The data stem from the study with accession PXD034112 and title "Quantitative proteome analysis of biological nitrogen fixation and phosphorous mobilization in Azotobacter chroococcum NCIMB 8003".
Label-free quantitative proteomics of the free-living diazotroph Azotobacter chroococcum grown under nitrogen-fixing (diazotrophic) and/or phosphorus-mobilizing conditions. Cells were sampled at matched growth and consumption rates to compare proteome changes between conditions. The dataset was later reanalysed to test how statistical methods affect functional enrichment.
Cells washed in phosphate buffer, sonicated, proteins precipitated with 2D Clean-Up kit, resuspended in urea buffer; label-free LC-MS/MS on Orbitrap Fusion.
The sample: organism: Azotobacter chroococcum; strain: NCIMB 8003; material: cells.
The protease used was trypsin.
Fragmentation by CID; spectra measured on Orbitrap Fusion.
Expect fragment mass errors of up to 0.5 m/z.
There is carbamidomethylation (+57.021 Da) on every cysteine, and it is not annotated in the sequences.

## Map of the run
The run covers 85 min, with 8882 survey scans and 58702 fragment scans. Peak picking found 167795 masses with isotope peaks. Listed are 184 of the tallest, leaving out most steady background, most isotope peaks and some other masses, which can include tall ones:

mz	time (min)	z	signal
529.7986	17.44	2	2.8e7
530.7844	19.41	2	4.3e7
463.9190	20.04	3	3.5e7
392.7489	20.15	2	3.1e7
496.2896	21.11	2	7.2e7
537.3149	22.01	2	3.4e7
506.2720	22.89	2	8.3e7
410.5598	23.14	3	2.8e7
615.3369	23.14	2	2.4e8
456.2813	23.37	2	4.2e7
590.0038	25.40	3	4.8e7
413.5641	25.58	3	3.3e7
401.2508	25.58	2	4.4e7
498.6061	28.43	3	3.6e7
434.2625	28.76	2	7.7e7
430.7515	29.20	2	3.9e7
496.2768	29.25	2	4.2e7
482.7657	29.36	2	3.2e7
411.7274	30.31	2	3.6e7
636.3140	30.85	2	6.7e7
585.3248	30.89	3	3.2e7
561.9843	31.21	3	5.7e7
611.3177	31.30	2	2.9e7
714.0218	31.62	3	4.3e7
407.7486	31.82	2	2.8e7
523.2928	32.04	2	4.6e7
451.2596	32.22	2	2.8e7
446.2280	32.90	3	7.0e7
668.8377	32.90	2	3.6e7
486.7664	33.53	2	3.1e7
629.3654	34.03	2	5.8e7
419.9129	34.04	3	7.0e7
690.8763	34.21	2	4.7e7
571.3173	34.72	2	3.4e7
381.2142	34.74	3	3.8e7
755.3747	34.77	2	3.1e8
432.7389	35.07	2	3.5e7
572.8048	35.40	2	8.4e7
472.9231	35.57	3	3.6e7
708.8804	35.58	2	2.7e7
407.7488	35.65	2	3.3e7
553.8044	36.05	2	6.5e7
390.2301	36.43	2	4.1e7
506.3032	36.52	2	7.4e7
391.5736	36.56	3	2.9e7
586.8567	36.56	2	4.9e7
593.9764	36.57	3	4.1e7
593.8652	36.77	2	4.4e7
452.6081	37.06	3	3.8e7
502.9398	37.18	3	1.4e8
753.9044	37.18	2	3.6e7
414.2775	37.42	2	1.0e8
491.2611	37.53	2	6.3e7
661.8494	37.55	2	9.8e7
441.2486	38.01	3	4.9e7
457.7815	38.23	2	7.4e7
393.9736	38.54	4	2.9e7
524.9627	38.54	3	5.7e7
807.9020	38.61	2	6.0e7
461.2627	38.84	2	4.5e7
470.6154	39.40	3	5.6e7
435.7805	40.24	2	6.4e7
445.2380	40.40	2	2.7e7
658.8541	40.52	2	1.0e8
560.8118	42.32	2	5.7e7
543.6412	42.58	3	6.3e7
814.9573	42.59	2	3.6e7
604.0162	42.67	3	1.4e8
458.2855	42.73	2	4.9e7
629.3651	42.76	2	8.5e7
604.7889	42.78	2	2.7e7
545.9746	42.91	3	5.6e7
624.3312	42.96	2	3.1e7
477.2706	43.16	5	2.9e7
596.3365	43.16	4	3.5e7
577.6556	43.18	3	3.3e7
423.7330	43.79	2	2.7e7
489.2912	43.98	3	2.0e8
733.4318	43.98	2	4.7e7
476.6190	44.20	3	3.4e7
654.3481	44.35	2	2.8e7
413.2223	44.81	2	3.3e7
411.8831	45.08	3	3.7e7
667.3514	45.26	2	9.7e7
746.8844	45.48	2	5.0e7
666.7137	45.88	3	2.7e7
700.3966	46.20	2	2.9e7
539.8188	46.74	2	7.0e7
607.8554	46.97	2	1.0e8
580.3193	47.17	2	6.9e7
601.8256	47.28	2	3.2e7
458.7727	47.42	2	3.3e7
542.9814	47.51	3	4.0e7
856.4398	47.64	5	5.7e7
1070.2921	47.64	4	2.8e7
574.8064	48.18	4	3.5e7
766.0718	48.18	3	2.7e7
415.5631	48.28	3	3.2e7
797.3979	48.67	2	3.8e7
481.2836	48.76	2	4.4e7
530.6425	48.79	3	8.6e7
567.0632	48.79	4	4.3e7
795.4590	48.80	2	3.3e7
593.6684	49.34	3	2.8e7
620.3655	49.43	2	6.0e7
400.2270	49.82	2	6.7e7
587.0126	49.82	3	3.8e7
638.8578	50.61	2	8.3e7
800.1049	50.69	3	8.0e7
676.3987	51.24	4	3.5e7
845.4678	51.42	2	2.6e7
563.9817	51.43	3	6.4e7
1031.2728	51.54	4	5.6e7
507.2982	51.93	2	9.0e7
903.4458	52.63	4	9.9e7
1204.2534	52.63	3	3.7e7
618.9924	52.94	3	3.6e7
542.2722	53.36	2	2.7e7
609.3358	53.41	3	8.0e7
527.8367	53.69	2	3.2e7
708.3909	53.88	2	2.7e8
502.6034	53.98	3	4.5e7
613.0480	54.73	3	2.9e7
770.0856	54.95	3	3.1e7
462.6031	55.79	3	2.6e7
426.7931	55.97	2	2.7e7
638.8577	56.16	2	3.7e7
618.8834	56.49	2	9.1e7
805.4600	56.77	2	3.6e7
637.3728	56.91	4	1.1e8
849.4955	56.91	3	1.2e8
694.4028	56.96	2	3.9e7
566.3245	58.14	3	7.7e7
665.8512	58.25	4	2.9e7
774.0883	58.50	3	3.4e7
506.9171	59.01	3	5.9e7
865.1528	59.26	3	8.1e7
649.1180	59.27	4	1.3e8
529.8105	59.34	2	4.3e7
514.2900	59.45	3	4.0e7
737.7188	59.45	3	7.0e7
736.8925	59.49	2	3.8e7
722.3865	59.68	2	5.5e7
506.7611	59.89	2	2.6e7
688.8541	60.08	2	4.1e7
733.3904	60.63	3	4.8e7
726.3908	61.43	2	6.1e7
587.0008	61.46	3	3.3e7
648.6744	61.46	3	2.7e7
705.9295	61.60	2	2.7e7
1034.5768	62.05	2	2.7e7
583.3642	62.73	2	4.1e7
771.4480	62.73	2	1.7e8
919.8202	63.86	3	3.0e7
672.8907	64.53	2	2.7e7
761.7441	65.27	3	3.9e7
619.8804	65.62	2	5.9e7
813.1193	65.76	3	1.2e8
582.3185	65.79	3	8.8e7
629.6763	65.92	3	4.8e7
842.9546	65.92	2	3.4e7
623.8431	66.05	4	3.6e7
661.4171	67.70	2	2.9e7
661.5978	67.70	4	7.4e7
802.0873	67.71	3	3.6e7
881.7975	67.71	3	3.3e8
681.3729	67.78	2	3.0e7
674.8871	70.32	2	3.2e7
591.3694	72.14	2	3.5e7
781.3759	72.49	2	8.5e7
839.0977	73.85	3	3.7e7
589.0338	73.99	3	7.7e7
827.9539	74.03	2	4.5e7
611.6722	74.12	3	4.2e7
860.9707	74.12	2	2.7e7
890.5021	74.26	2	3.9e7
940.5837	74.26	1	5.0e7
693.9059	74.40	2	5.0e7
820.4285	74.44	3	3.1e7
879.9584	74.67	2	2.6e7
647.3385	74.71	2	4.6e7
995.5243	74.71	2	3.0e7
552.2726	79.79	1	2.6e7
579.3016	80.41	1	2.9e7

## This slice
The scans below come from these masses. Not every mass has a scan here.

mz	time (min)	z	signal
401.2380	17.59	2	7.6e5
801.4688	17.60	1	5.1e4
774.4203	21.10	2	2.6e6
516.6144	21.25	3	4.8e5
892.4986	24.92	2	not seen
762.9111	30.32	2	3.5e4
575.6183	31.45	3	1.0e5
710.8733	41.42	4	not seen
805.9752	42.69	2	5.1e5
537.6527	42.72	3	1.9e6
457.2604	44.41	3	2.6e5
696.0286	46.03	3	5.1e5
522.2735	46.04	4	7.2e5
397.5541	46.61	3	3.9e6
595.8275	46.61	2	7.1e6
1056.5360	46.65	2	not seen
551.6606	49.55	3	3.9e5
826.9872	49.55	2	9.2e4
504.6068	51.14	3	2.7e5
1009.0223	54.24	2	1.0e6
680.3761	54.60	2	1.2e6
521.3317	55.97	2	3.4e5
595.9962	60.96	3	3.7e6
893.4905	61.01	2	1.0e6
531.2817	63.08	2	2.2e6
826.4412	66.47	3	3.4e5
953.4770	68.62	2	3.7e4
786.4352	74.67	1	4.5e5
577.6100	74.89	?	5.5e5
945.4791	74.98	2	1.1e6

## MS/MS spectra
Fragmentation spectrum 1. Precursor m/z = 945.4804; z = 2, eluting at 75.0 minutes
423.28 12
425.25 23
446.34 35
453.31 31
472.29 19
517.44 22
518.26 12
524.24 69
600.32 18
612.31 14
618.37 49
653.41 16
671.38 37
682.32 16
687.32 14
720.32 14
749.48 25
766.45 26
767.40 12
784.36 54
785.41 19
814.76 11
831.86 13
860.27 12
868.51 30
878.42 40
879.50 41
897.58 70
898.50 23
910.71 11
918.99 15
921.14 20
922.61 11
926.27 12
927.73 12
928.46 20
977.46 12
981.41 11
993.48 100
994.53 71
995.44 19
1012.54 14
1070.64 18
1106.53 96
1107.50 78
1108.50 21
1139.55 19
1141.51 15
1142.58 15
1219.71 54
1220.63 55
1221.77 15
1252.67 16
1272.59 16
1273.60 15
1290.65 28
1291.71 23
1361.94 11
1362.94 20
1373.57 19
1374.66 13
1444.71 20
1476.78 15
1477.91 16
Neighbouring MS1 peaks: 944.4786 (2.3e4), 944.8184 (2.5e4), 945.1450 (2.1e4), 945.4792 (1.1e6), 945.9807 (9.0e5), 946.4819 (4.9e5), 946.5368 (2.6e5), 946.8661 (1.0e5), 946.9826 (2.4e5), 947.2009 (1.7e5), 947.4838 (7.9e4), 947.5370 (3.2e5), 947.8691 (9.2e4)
Fragment matches: 446.34 y(4), 517.44 y(5), 600.32 b(7), 618.37 y(6), 653.41 b(8)-H2O, 671.38 b(8), 749.48 y(7), 766.45 b(9)-H2O, 767.40 b(9)-H2O 13C, 784.36 b(9), 785.41 b(9) 13C, 878.42 y(8), 879.50 b(10)-H2O, 897.58 b(10), 898.50 b(10) 13C, 993.48 y(9), 994.53 y(9) 13C, 1012.54 b(11), 1106.53 y(10), 1107.50 y(10) 13C, 1141.51 b(12), 1219.71 y(11), 1272.59 b(13), 1273.60 b(13) 13C, 1290.65 y(12), 1291.71 y(12) 13C, 1361.94 y(13), 1373.57 b(14), 1374.66 b(14) 13C, 1444.71 b(15), 1476.78 y(14), 1477.91 y(14) 13C
ID: GDAGLDAALLDEMTASLAR
ID confidence: 0.99
Also possible: none in contention

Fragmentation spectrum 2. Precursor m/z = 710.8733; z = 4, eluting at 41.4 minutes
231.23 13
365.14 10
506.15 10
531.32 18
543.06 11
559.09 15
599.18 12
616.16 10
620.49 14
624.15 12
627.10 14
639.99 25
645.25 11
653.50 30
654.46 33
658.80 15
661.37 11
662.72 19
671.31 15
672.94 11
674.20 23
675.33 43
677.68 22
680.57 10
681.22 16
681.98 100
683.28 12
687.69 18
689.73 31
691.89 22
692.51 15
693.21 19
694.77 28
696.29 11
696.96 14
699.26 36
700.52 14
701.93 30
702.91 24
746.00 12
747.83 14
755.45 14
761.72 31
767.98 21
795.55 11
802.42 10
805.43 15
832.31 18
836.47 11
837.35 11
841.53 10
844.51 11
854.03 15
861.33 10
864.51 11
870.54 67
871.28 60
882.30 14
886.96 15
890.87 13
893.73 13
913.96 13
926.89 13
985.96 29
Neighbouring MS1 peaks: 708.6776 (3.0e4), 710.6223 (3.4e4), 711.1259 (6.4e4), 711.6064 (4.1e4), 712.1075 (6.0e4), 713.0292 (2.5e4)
Fragment matches: no ion series assigned
ID: no reliable match

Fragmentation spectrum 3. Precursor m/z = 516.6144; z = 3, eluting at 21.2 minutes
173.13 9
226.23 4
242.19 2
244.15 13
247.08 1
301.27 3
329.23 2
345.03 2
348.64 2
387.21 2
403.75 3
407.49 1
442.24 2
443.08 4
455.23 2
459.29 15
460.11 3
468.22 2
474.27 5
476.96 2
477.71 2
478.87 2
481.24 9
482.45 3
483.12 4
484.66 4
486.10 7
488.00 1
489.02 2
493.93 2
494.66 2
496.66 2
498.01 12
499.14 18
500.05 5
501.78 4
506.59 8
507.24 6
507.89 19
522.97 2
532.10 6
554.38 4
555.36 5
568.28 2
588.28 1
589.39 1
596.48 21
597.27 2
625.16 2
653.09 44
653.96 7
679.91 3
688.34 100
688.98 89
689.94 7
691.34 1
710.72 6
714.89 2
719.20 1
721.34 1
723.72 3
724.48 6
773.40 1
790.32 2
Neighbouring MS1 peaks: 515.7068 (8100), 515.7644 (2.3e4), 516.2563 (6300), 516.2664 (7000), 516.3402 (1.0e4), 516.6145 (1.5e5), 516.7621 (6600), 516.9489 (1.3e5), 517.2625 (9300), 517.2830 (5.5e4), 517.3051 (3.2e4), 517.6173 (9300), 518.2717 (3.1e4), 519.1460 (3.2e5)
Fragment matches: 173.13 b(2), 226.23 b(3)-H2O, 244.15 b(3), 301.27 y(3), 459.29 y(12)+++, 498.01 b(9)++, 532.10 y(9)++, 554.38 y(5), 596.48 y(10)++, 653.09 y(11)++, 688.34 y(12)++
ID: TAALEYHAHPRPGK
ID confidence: 0.99
Also possible: none in contention

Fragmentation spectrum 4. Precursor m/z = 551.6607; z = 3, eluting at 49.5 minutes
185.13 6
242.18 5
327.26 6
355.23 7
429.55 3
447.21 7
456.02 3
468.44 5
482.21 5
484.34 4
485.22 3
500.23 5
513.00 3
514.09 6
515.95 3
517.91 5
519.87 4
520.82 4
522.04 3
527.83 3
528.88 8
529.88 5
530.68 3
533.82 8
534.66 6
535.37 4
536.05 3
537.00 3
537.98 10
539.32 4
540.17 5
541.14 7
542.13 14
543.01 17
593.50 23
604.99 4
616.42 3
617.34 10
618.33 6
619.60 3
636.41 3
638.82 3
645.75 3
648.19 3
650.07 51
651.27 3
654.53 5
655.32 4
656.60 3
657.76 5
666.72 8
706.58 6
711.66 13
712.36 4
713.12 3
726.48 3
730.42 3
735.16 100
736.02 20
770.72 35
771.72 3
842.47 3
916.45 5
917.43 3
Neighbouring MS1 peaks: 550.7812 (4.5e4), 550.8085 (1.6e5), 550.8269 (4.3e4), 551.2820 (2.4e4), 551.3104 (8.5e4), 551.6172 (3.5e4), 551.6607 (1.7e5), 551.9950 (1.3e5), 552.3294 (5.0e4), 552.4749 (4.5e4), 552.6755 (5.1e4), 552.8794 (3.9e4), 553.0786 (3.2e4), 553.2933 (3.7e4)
Fragment matches: 185.13 b(2), 242.18 b(3), 355.23 b(4), 468.44 b(5), 528.88 y(9)++, 593.50 y(10)++, 617.34 b(12)-H2O++, 650.07 y(11)++, 706.58 y(12)++, 735.16 y(13)++, 770.72 y(14)++
ID: IAGLLEEQGIQVARR
ID confidence: 0.99
Also possible: none in contention

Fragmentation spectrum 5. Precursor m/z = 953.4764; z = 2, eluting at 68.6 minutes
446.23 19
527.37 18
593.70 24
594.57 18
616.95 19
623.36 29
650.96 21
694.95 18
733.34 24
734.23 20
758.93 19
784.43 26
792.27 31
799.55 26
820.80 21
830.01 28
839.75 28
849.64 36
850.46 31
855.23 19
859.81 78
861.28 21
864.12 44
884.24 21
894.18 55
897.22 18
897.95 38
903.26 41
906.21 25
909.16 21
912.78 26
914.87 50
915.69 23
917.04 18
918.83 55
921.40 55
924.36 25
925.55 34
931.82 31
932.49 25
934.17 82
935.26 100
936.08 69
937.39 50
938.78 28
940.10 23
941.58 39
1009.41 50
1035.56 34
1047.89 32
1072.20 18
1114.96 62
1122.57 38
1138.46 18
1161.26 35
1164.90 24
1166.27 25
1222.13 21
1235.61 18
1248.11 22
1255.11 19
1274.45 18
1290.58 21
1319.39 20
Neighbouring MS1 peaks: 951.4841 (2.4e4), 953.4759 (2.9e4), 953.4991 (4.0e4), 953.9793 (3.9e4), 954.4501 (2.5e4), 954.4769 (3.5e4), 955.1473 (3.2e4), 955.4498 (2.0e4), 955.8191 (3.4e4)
Relative to scan 1, this peptide measures about 15.99 Da heavier. Recurring here: that scan's b(9) and y(4). Shifted by that mass: scan 1's y(8) to 894.18, y(9) to 1009.41, y(10) to 1122.57, y(11) to 1235.61.
Fragment matches: 446.23 y(4), 784.43 b(9), 894.18 y(8), 1009.41 y(9), 1122.57 y(10), 1235.61 y(11)
ID: GDAGLDAALLDEM(ox)TASLAR
ID confidence: 0.90
Also possible: none in contention

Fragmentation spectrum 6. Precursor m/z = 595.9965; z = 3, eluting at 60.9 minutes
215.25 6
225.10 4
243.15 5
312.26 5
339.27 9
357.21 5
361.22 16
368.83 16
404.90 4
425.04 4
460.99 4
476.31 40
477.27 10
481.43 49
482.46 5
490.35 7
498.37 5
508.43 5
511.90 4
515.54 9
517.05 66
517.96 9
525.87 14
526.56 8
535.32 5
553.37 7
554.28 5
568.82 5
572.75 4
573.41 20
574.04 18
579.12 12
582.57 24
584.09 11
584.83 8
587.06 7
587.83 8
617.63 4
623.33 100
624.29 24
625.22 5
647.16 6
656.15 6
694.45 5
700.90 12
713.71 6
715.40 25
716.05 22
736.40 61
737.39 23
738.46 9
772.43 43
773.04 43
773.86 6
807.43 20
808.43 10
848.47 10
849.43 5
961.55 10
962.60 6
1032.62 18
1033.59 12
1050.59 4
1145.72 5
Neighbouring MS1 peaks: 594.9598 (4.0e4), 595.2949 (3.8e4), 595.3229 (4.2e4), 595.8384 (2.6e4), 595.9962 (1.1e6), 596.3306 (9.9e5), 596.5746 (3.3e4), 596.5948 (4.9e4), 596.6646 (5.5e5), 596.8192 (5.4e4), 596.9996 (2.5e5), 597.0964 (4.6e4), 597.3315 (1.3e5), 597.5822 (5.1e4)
Fragment matches: 215.25 a(2), 225.10 b(2)-H2O, 243.15 b(2), 312.26 y(5)++, 339.27 b(3)-H2O, 357.21 b(3), 361.22 y(3), 368.83 y(6)++, 460.99 y(8)++, 476.31 y(4), 477.27 y(4) 13C, 481.43 b(9)-H2O++, 490.35 b(9)++, 515.54 y(14)+++, 525.87 b(10)++, 535.32 b(5)-H2O, 573.41 b(11)-H2O++, 582.57 b(11)++, 617.63 y(11)++, 623.33 y(5), 624.29 y(5) 13C, 656.15 b(12)++, 715.40 y(13)++, 736.40 y(6), 737.39 y(6) 13C, 772.43 y(14)++, 807.43 y(7), 808.43 y(7) 13C, 848.47 b(8)-H2O, 849.43 b(8)-H2O 13C, 961.55 b(9)-H2O, 1032.62 b(10)-H2O, 1033.59 b(10)-H2O 13C, 1050.59 b(10), 1145.72 b(11)-H2O
ID: EINPVKANLALFDGER
ID confidence: 0.99
Also possible: none in contention

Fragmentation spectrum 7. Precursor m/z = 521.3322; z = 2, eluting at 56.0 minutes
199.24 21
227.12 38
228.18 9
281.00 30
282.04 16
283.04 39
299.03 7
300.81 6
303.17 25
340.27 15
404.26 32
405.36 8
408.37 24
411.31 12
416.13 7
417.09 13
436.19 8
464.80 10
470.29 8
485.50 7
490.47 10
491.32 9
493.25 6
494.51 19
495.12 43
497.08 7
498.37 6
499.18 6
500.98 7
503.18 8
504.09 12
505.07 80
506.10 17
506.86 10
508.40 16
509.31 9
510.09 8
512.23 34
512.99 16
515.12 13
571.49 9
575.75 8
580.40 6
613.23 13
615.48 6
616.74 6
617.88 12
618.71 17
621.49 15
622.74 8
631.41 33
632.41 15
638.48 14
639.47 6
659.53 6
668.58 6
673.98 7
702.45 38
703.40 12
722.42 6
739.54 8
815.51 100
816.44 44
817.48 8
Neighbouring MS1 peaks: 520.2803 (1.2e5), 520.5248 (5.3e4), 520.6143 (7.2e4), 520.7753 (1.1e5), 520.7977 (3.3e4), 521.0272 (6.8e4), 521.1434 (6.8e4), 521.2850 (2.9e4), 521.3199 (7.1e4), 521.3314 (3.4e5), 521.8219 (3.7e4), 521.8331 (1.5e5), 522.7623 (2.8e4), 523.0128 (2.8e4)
Fragment matches: 199.24 a(2), 227.12 b(2), 303.17 y(3), 340.27 b(3), 404.26 y(4), 405.36 y(4) 13C, 408.37 y(8)++, 411.31 b(4), 464.80 y(9)++, 508.40 b(5)-NH3, 512.23 parent-H2O++, 621.49 b(6)-NH3, 631.41 y(6), 632.41 y(6) 13C, 638.48 b(6), 639.47 b(6) 13C, 702.45 y(7), 703.40 y(7) 13C, 722.42 b(7)-NH3, 739.54 b(7), 815.51 y(8), 816.44 y(8) 13C
ID: LLLANITGAR
ID confidence: 0.90
Also possible: none in contention

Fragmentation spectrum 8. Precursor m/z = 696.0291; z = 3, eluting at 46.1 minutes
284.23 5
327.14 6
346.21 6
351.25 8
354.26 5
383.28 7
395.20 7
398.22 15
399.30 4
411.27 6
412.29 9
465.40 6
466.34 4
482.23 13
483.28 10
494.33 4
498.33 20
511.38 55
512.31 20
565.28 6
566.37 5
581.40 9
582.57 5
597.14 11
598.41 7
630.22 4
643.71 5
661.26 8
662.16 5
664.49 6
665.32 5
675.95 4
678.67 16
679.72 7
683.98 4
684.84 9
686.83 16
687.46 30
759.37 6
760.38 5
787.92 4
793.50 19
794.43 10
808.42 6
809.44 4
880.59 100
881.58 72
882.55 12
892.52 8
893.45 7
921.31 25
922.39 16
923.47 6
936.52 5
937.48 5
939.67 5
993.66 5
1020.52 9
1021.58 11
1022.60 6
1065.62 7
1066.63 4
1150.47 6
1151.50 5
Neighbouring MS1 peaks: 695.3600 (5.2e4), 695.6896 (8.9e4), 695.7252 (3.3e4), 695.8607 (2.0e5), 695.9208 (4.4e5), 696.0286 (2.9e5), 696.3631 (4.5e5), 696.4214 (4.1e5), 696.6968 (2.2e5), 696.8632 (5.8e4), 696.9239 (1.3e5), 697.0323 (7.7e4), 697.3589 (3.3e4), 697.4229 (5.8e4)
Fragment matches: 511.38 b(9)++, 630.22 b(6), 661.26 y(6), 664.49 y(11)++, 759.37 b(7), 793.50 y(13)++, 808.42 y(7), 921.31 b(16)++, 936.52 y(8), 1021.58 b(9), 1022.60 b(9) 13C, 1065.62 y(9), 1066.63 y(9) 13C, 1150.47 b(10), 1151.50 b(10) 13C
ID: ASRVSEEYVEQFTKGEVK
ID confidence: 0.99
Also possible: none in contention

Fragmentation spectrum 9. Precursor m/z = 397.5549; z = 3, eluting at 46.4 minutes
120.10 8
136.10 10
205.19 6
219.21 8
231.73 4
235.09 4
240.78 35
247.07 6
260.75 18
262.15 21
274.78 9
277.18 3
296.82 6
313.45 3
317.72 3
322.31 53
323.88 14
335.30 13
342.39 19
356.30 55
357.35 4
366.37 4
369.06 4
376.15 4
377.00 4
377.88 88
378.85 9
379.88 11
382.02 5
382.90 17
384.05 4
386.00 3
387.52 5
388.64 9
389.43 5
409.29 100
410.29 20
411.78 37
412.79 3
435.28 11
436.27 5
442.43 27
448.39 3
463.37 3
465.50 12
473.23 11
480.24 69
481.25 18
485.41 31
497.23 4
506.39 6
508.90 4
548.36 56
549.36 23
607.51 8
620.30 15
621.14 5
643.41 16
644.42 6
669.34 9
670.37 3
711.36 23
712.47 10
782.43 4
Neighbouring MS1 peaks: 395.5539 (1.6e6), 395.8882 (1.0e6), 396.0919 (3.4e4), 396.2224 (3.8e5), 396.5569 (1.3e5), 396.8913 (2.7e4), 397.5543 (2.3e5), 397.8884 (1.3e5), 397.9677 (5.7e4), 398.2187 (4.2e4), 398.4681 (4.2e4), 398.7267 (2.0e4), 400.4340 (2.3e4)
Fragment matches: 120.10 immonium F, 136.10 immonium Y, 205.19 y(3)++, 240.78 y(4)++, 262.15 y(2), 274.78 b(5)++, 322.31 y(5)++, 356.30 b(6)++, 382.90 b(7)-H2O++, 409.29 y(3), 410.29 y(3) 13C, 435.28 b(4), 465.50 b(8)++, 480.24 y(4), 481.25 y(4) 13C, 508.90 b(9)++, 548.36 b(5), 549.36 b(5) 13C, 643.41 y(5), 644.42 y(5) 13C, 711.36 b(6), 712.47 b(6) 13C, 782.43 b(7)
ID: SHLPIYAFSR
ID confidence: 0.99
Also possible: none in contention

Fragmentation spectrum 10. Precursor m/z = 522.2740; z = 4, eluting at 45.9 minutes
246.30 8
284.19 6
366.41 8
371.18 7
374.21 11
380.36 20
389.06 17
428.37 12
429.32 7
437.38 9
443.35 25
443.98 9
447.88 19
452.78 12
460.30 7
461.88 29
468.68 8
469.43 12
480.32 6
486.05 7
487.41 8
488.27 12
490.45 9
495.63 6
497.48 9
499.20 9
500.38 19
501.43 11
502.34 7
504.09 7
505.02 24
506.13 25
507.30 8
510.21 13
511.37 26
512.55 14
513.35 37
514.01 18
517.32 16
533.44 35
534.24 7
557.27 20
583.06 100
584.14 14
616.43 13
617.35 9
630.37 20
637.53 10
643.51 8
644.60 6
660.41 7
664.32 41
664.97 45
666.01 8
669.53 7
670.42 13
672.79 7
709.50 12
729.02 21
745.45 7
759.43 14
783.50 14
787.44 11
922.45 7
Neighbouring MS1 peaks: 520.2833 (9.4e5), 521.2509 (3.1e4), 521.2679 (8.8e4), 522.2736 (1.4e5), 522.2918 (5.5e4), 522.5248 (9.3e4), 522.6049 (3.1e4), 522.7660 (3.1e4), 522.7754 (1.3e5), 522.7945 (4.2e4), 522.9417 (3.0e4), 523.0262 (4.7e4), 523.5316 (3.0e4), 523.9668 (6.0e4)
Same neutral mass as scan 8, at another charge and at about the same time. Recurring here: that scan's b(6), b(7), b(9)++ and y(11)++.
Fragment matches: 246.30 y(2), 380.36 b(7)++, 389.06 y(10)+++, 461.88 b(8)++, 511.37 b(9)++, 533.44 y(9)++, 583.06 y(10)++, 630.37 b(6), 643.51 y(16)+++ or y(6)-H2O, 664.32 y(11)++, 729.02 y(12)++, 759.43 b(7), 922.45 b(8)
ID: ASRVSEEYVEQFTKGEVK
ID confidence: 0.99
Also possible: none in contention

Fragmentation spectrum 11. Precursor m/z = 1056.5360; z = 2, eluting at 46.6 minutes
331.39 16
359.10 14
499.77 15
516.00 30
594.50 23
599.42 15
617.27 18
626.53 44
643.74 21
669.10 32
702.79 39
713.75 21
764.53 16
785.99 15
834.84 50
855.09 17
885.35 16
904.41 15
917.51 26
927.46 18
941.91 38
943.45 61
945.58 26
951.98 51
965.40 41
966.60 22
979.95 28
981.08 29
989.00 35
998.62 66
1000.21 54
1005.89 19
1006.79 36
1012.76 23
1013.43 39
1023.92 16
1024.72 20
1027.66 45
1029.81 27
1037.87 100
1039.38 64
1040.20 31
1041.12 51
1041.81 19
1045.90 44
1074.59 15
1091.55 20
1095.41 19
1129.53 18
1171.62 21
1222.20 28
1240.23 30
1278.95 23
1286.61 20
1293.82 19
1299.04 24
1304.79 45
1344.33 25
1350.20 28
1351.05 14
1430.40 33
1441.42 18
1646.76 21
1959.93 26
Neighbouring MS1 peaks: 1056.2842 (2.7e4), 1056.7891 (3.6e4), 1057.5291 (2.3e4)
Fragment matches: no ion series assigned
ID: none found

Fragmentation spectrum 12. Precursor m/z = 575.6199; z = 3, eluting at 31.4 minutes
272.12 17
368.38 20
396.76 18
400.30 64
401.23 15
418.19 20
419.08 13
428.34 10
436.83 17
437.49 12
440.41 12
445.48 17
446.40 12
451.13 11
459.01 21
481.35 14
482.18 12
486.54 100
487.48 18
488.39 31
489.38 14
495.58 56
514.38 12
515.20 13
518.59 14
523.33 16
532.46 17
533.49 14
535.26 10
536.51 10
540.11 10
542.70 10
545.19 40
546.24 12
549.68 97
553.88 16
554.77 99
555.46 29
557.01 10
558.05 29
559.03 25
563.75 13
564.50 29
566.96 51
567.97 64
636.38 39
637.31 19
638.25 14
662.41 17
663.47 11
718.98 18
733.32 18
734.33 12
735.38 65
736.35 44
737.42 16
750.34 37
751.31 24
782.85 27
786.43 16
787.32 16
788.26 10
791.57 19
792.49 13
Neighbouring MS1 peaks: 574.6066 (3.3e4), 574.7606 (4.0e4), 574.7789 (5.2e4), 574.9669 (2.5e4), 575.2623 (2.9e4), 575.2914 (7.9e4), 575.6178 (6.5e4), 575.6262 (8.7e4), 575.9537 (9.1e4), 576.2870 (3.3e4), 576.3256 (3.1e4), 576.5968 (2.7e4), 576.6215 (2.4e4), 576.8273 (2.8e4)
Fragment matches: 400.30 y(3), 401.23 y(3) 13C, 451.13 b(3), 488.39 y(8)++, 515.20 y(4), 532.46 b(9)++, 545.19 y(9)++, 636.38 b(5), 637.31 b(5) 13C, 662.41 y(5), 750.34 b(6), 791.57 y(6)
ID: RFM(ox)GQNPSEFDPRK
ID confidence: 0.35
Also possible: N(deam)AQM(ox)AEKTVVSMPSSK, probability 0.10; anything else, probability 0.55

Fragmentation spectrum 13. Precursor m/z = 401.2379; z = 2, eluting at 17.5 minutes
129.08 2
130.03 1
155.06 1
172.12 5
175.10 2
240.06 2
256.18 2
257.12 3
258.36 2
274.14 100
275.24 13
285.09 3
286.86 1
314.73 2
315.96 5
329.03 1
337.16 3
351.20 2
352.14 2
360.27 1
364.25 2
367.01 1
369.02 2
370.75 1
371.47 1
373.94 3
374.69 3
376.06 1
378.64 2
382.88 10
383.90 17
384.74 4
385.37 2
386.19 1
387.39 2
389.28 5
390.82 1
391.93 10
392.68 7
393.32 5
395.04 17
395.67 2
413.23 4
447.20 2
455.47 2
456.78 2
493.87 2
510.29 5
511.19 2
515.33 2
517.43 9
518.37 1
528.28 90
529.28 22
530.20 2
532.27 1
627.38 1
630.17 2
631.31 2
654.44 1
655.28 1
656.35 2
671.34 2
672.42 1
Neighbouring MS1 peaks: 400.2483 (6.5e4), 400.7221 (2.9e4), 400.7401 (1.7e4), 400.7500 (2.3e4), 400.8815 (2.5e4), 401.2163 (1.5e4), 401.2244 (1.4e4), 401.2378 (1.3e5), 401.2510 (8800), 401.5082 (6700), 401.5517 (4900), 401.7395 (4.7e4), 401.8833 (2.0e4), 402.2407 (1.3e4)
Fragment matches: 172.12 b(2), 175.10 y(1), 274.14 y(2), 285.09 b(3), 389.28 y(3), 391.93 parent-H2O++, 413.23 b(4), 510.29 b(5)-H2O, 511.19 b(5)-H2O 13C, 517.43 y(4), 518.37 y(4) 13C, 528.28 b(5), 529.28 b(5) 13C
ID: GNIKDVR
ID confidence: 0.98
Also possible: none in contention

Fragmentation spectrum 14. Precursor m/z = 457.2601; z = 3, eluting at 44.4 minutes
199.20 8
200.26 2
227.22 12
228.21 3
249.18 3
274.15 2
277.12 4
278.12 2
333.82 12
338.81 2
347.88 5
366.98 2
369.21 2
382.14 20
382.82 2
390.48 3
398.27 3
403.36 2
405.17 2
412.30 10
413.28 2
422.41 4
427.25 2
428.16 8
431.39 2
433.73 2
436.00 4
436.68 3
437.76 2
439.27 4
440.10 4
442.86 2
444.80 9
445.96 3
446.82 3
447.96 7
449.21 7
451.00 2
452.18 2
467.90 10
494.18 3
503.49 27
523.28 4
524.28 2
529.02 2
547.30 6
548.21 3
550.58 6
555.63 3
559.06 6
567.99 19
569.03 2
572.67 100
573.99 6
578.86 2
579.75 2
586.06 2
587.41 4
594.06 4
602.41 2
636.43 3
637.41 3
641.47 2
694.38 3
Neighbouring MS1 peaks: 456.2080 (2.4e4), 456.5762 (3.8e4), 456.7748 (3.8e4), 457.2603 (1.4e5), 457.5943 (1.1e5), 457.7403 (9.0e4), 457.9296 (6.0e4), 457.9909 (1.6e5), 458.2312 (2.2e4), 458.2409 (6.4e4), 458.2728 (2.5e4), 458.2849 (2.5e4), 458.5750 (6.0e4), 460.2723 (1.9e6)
Fragment matches: 199.20 a(2), 227.22 b(2), 382.14 y(11)+++, 412.30 b(8)++, 428.16 y(4)-H2O, 444.80 y(8)++, 547.30 y(5), 548.21 y(5) 13C, 572.67 y(11)++
ID: LLPSAFHGTGLEK
ID confidence: 0.40
Also possible: anything else, probability 0.60

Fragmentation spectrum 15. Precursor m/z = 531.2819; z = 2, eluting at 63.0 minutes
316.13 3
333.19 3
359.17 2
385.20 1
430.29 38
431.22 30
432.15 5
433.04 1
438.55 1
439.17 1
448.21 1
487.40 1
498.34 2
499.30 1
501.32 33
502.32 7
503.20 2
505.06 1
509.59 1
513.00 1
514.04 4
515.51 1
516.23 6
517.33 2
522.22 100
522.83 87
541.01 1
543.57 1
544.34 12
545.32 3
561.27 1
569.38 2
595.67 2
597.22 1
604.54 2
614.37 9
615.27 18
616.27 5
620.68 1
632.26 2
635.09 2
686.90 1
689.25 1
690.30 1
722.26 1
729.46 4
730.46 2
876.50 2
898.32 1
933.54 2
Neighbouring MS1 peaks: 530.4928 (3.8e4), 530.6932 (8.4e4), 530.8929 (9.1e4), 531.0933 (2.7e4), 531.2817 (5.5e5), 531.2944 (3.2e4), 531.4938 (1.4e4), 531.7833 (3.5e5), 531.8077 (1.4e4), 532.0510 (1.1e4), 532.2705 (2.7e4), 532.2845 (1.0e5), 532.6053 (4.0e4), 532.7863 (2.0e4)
Fragment matches: 316.13 b(3)-NH3, 430.29 y(3), 501.32 y(4), 502.32 y(4) 13C, 522.22 parent-H2O++, 544.34 b(5)-NH3, 545.32 b(5)-NH3 13C, 614.37 y(5), 615.27 b(6)-NH3, 616.27 b(6)-NH3 13C, 632.26 b(6)
ID: QGFDLAPWK
ID confidence: 0.99
Also possible: none in contention

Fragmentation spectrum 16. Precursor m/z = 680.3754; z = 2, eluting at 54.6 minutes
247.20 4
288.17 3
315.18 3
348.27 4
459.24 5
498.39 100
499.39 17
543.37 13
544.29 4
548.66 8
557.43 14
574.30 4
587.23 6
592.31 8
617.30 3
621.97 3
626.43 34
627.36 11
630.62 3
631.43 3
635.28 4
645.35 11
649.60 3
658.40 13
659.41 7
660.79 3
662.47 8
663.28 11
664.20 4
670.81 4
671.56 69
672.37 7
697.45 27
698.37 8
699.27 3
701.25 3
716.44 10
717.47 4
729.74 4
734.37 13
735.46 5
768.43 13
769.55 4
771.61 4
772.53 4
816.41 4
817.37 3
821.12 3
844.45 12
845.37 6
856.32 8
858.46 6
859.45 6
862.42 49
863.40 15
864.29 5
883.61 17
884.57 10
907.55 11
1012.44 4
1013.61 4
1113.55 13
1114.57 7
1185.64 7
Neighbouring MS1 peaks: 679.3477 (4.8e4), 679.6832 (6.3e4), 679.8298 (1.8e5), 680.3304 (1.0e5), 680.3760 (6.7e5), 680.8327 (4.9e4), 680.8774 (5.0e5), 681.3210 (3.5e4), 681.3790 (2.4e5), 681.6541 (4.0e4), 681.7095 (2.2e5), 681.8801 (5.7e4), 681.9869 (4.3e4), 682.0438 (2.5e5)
Fragment matches: 247.20 b(2), 288.17 y(2), 348.27 b(3), 459.24 b(4)-H2O, 498.39 y(4), 499.39 y(4) 13C, 557.43 y(10)++, 574.30 b(5)-H2O, 592.31 b(5), 626.43 y(5), 627.36 y(5) 13C, 635.28 a(6), 645.35 b(6)-H2O, 663.28 b(6), 664.20 b(6) 13C, 671.56 parent-H2O++, 697.45 y(6), 698.37 y(6) 13C, 716.44 b(7)-H2O, 717.47 b(7)-H2O 13C, 734.37 b(7), 735.46 b(7) 13C, 768.43 y(7), 769.55 y(7) 13C, 844.45 b(8)-H2O, 862.42 b(8), 863.40 b(8) 13C, 883.61 y(8), 884.57 y(8) 13C, 1113.55 y(10), 1114.57 y(10) 13C, 1185.64 b(11)
ID: VFTEDAAQPLLR
ID confidence: 0.99
Also possible: none in contention

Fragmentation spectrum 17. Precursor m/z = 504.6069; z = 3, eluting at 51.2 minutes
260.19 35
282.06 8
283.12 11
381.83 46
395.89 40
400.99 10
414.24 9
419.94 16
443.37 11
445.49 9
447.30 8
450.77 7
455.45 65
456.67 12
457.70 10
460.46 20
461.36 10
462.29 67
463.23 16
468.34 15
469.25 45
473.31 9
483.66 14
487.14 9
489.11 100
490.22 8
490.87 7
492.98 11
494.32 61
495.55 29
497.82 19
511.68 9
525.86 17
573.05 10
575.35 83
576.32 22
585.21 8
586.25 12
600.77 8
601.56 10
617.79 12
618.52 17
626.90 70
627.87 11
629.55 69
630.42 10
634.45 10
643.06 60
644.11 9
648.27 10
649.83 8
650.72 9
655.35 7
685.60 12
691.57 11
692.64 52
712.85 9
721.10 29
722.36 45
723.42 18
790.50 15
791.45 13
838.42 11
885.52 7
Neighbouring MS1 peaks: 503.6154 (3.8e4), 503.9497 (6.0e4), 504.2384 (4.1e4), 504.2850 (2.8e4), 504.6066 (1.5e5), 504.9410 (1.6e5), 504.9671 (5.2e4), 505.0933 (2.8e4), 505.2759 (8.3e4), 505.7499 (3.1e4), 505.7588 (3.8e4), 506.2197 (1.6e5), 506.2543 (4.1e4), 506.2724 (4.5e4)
Fragment matches: 260.19 y(2), 395.89 b(7)++, 443.37 y(7)++, 462.29 y(4), 463.23 y(4) 13C, 469.25 b(8)++, 525.86 b(9)++, 575.35 y(5), 576.32 y(5) 13C, 626.90 b(11)++, 643.06 y(10)++, 692.64 y(11)++, 721.10 y(12)++, 722.36 y(6), 723.42 y(6) 13C, 885.52 y(7)
ID: AGVDRQYFLSDLK
ID confidence: 0.99
Also possible: none in contention

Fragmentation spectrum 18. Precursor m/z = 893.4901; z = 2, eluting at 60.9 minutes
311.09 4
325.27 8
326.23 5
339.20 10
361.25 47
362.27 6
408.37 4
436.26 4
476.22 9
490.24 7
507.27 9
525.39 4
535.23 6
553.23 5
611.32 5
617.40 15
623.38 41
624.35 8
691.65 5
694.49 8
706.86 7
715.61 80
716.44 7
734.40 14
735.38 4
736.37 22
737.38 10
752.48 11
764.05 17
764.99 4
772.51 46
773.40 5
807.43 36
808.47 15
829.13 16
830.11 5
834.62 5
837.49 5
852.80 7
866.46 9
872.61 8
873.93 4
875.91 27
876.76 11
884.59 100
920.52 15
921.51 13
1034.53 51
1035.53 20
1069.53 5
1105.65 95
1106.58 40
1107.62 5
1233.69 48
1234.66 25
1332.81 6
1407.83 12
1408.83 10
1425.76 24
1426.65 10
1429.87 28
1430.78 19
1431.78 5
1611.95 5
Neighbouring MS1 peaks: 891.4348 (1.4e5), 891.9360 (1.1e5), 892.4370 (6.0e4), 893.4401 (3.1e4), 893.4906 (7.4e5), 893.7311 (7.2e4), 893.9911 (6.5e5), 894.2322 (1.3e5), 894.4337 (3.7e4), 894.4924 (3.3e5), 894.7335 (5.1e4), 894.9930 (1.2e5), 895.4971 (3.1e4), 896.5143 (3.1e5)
Same neutral mass as scan 6, at another charge and at about the same time. Recurring here: that scan's y(3), y(4), y(5), y(6), y(7), y(11)++, y(13)++ and y(14)++.
Fragment matches: 339.20 b(3)-H2O, 361.25 y(3), 362.27 y(3) 13C, 436.26 b(4)-H2O, 476.22 y(4), 525.39 a(5), 535.23 b(5)-H2O, 617.40 y(11)++, 623.38 y(5), 624.35 y(5) 13C, 715.61 y(13)++, 734.40 b(7)-H2O, 736.37 y(6), 737.38 y(6) 13C, 752.48 b(7), 772.51 y(14)++, 807.43 y(7), 808.47 y(7) 13C, 829.13 y(15)++, 866.46 b(8), 884.59 parent-H2O++, 920.52 y(8), 1034.53 y(9), 1035.53 y(9) 13C, 1105.65 y(10), 1106.58 y(10) 13C, 1233.69 y(11), 1234.66 y(11) 13C, 1332.81 y(12), 1407.83 b(13)-H2O, 1425.76 b(13), 1426.65 b(13) 13C, 1429.87 y(13), 1430.78 y(13) 13C, 1611.95 b(15)
ID: EINPVKANLALFDGER
ID confidence: 0.99
Also possible: none in contention

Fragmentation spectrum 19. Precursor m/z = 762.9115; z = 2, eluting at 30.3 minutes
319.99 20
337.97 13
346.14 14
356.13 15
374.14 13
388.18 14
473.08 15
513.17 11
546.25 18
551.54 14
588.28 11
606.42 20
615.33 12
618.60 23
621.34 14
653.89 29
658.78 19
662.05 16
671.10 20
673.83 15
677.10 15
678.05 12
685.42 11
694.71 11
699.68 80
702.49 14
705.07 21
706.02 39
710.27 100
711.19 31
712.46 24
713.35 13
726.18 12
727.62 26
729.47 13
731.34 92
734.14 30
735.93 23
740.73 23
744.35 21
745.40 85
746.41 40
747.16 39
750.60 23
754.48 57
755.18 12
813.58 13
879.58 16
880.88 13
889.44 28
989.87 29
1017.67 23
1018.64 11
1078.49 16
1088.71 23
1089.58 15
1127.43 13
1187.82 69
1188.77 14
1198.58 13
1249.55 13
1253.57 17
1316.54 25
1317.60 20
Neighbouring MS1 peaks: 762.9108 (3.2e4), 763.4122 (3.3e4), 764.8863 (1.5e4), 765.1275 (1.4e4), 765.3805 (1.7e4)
Fragment matches: 546.25 y(4), 694.71 y(12)++, 889.44 y(7), 1017.67 y(8), 1018.64 y(8) 13C, 1088.71 y(9), 1089.58 y(9) 13C, 1187.82 y(10), 1188.77 y(10) 13C
ID: HAEVAKIVMQENR
ID confidence: 0.99
Also possible: none in contention

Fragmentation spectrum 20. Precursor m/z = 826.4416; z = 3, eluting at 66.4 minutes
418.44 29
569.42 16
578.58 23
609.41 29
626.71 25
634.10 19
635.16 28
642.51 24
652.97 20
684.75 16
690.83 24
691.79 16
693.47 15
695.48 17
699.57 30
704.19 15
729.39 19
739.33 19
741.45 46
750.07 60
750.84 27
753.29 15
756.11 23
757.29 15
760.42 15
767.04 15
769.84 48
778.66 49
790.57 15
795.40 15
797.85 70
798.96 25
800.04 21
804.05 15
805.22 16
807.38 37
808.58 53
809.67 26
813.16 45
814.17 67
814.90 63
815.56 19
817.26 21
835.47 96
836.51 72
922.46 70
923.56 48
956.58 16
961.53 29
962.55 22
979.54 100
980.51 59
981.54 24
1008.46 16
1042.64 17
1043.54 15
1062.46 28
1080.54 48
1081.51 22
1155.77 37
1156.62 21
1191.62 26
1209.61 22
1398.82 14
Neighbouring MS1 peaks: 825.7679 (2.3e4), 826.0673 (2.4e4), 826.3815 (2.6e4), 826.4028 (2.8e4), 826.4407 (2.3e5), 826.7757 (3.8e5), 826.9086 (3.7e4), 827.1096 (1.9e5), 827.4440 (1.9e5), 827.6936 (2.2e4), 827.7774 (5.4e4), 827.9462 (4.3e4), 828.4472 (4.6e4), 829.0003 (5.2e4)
Fragment matches: 418.44 y(7)++, 578.58 b(10)++, 609.41 y(5), 635.16 b(11)++, 652.97 y(12)-H2O++, 699.57 b(12)++, 750.07 b(13)++, 778.66 b(14)++, 813.16 b(15)-H2O++, 835.47 y(7), 922.46 y(8), 923.56 y(8) 13C, 961.53 y(9)-H2O, 962.55 y(9)-H2O 13C, 979.54 y(9), 980.51 y(9) 13C, 1042.64 b(9), 1080.54 y(10), 1081.51 y(10) 13C, 1155.77 b(10), 1156.62 b(10) 13C, 1191.62 y(11)-H2O, 1209.61 y(11)
ID: IDEELNKLSILETGSPEYAVTR
ID confidence: 0.90
Also possible: none in contention

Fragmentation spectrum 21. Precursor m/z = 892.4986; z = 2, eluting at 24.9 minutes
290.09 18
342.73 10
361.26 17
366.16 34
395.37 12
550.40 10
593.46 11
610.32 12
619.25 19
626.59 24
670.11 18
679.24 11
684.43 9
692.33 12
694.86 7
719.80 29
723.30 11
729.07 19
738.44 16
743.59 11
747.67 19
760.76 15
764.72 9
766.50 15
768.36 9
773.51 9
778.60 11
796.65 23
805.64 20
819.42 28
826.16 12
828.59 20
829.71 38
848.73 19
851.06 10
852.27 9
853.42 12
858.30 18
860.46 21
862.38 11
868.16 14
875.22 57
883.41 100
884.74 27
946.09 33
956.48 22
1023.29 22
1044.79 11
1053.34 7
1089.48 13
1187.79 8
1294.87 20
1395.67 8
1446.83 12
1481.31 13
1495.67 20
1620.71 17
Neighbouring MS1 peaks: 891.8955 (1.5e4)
Fragment matches: no ion series assigned
ID: no confident match

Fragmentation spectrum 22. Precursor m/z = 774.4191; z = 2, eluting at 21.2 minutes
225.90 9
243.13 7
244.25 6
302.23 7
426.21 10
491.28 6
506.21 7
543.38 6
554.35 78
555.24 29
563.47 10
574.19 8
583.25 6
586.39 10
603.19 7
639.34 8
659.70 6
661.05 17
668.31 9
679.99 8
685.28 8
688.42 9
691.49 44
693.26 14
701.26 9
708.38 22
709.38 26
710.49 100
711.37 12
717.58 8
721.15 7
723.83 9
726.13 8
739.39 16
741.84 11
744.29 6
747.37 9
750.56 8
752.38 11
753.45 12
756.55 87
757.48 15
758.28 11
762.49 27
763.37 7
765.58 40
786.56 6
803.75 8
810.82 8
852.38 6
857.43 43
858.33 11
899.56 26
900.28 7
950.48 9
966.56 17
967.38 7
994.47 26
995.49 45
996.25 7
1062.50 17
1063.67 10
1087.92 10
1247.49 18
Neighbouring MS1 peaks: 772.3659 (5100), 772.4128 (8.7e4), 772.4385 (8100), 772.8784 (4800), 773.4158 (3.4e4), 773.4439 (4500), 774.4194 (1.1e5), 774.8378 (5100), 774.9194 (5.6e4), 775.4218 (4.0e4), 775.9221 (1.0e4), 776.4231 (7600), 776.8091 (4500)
Fragment matches: 554.35 y(5), 555.24 y(5) 13C, 688.42 y(12)++, 691.49 y(6), 723.83 y(13)++, 762.49 y(7), 763.37 y(7) 13C, 765.58 parent-H2O++, 786.56 b(7), 857.43 b(8), 858.33 b(8) 13C, 899.56 y(8), 994.47 b(9), 1062.50 y(9), 1063.67 y(9) 13C, 1247.49 b(11)
ID: TAALEYHAHPRPGK
ID confidence: 0.99
Also possible: none in contention

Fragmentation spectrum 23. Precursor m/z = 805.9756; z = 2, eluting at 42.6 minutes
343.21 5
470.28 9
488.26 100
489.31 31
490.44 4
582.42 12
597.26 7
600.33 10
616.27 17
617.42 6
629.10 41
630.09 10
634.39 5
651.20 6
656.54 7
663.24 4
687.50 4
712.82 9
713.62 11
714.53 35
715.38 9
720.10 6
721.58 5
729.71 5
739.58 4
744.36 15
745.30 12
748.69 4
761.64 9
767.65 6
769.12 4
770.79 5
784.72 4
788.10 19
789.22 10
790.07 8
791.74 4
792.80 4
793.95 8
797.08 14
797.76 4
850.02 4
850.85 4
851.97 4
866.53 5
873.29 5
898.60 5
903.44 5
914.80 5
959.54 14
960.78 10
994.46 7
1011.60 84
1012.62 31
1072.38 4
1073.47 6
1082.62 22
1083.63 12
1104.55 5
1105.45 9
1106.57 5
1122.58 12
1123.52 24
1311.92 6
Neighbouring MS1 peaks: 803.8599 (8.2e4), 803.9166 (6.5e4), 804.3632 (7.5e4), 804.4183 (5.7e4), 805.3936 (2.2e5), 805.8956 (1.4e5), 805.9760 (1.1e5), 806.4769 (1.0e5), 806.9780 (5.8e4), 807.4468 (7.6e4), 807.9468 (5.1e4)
Fragment matches: 582.42 b(6)-H2O, 600.33 b(6), 656.54 y(12)++, 712.82 y(13)++, 714.53 y(6), 715.38 y(6) 13C, 797.08 parent-H2O++, 1011.60 y(9), 1012.62 y(9) 13C, 1082.62 y(10), 1083.63 y(10) 13C, 1311.92 y(12)
ID: SVITQAPSLPSQVKR
ID confidence: 0.98
Also possible: none in contention

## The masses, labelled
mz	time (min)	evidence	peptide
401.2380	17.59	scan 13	GNIKDVR
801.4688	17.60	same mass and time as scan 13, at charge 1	GNIKDVR
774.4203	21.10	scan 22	TAALEYHAHPRPGK
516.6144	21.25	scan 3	TAALEYHAHPRPGK
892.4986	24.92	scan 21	unassigned
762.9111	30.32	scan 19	HAEVAKIVMQENR
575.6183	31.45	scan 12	RFM(ox)GQNPSEFDPRK (only a guess)
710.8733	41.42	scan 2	unassigned
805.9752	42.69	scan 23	SVITQAPSLPSQVKR
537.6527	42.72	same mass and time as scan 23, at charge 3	SVITQAPSLPSQVKR
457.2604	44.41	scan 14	LLPSAFHGTGLEK (only a guess)
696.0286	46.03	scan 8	ASRVSEEYVEQFTKGEVK
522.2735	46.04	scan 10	ASRVSEEYVEQFTKGEVK
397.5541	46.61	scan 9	SHLPIYAFSR
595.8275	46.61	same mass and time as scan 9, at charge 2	SHLPIYAFSR
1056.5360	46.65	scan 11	unassigned
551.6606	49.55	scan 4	IAGLLEEQGIQVARR
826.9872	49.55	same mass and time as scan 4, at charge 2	IAGLLEEQGIQVARR
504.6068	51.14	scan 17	AGVDRQYFLSDLK
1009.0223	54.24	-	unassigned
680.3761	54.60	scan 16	VFTEDAAQPLLR
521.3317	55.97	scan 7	LLLANITGAR
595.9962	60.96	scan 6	EINPVKANLALFDGER
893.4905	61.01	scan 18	EINPVKANLALFDGER
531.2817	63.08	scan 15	QGFDLAPWK
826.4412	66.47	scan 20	IDEELNKLSILETGSPEYAVTR
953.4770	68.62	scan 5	GDAGLDAALLDEM(ox)TASLAR
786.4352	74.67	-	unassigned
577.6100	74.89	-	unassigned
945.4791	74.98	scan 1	GDAGLDAALLDEMTASLAR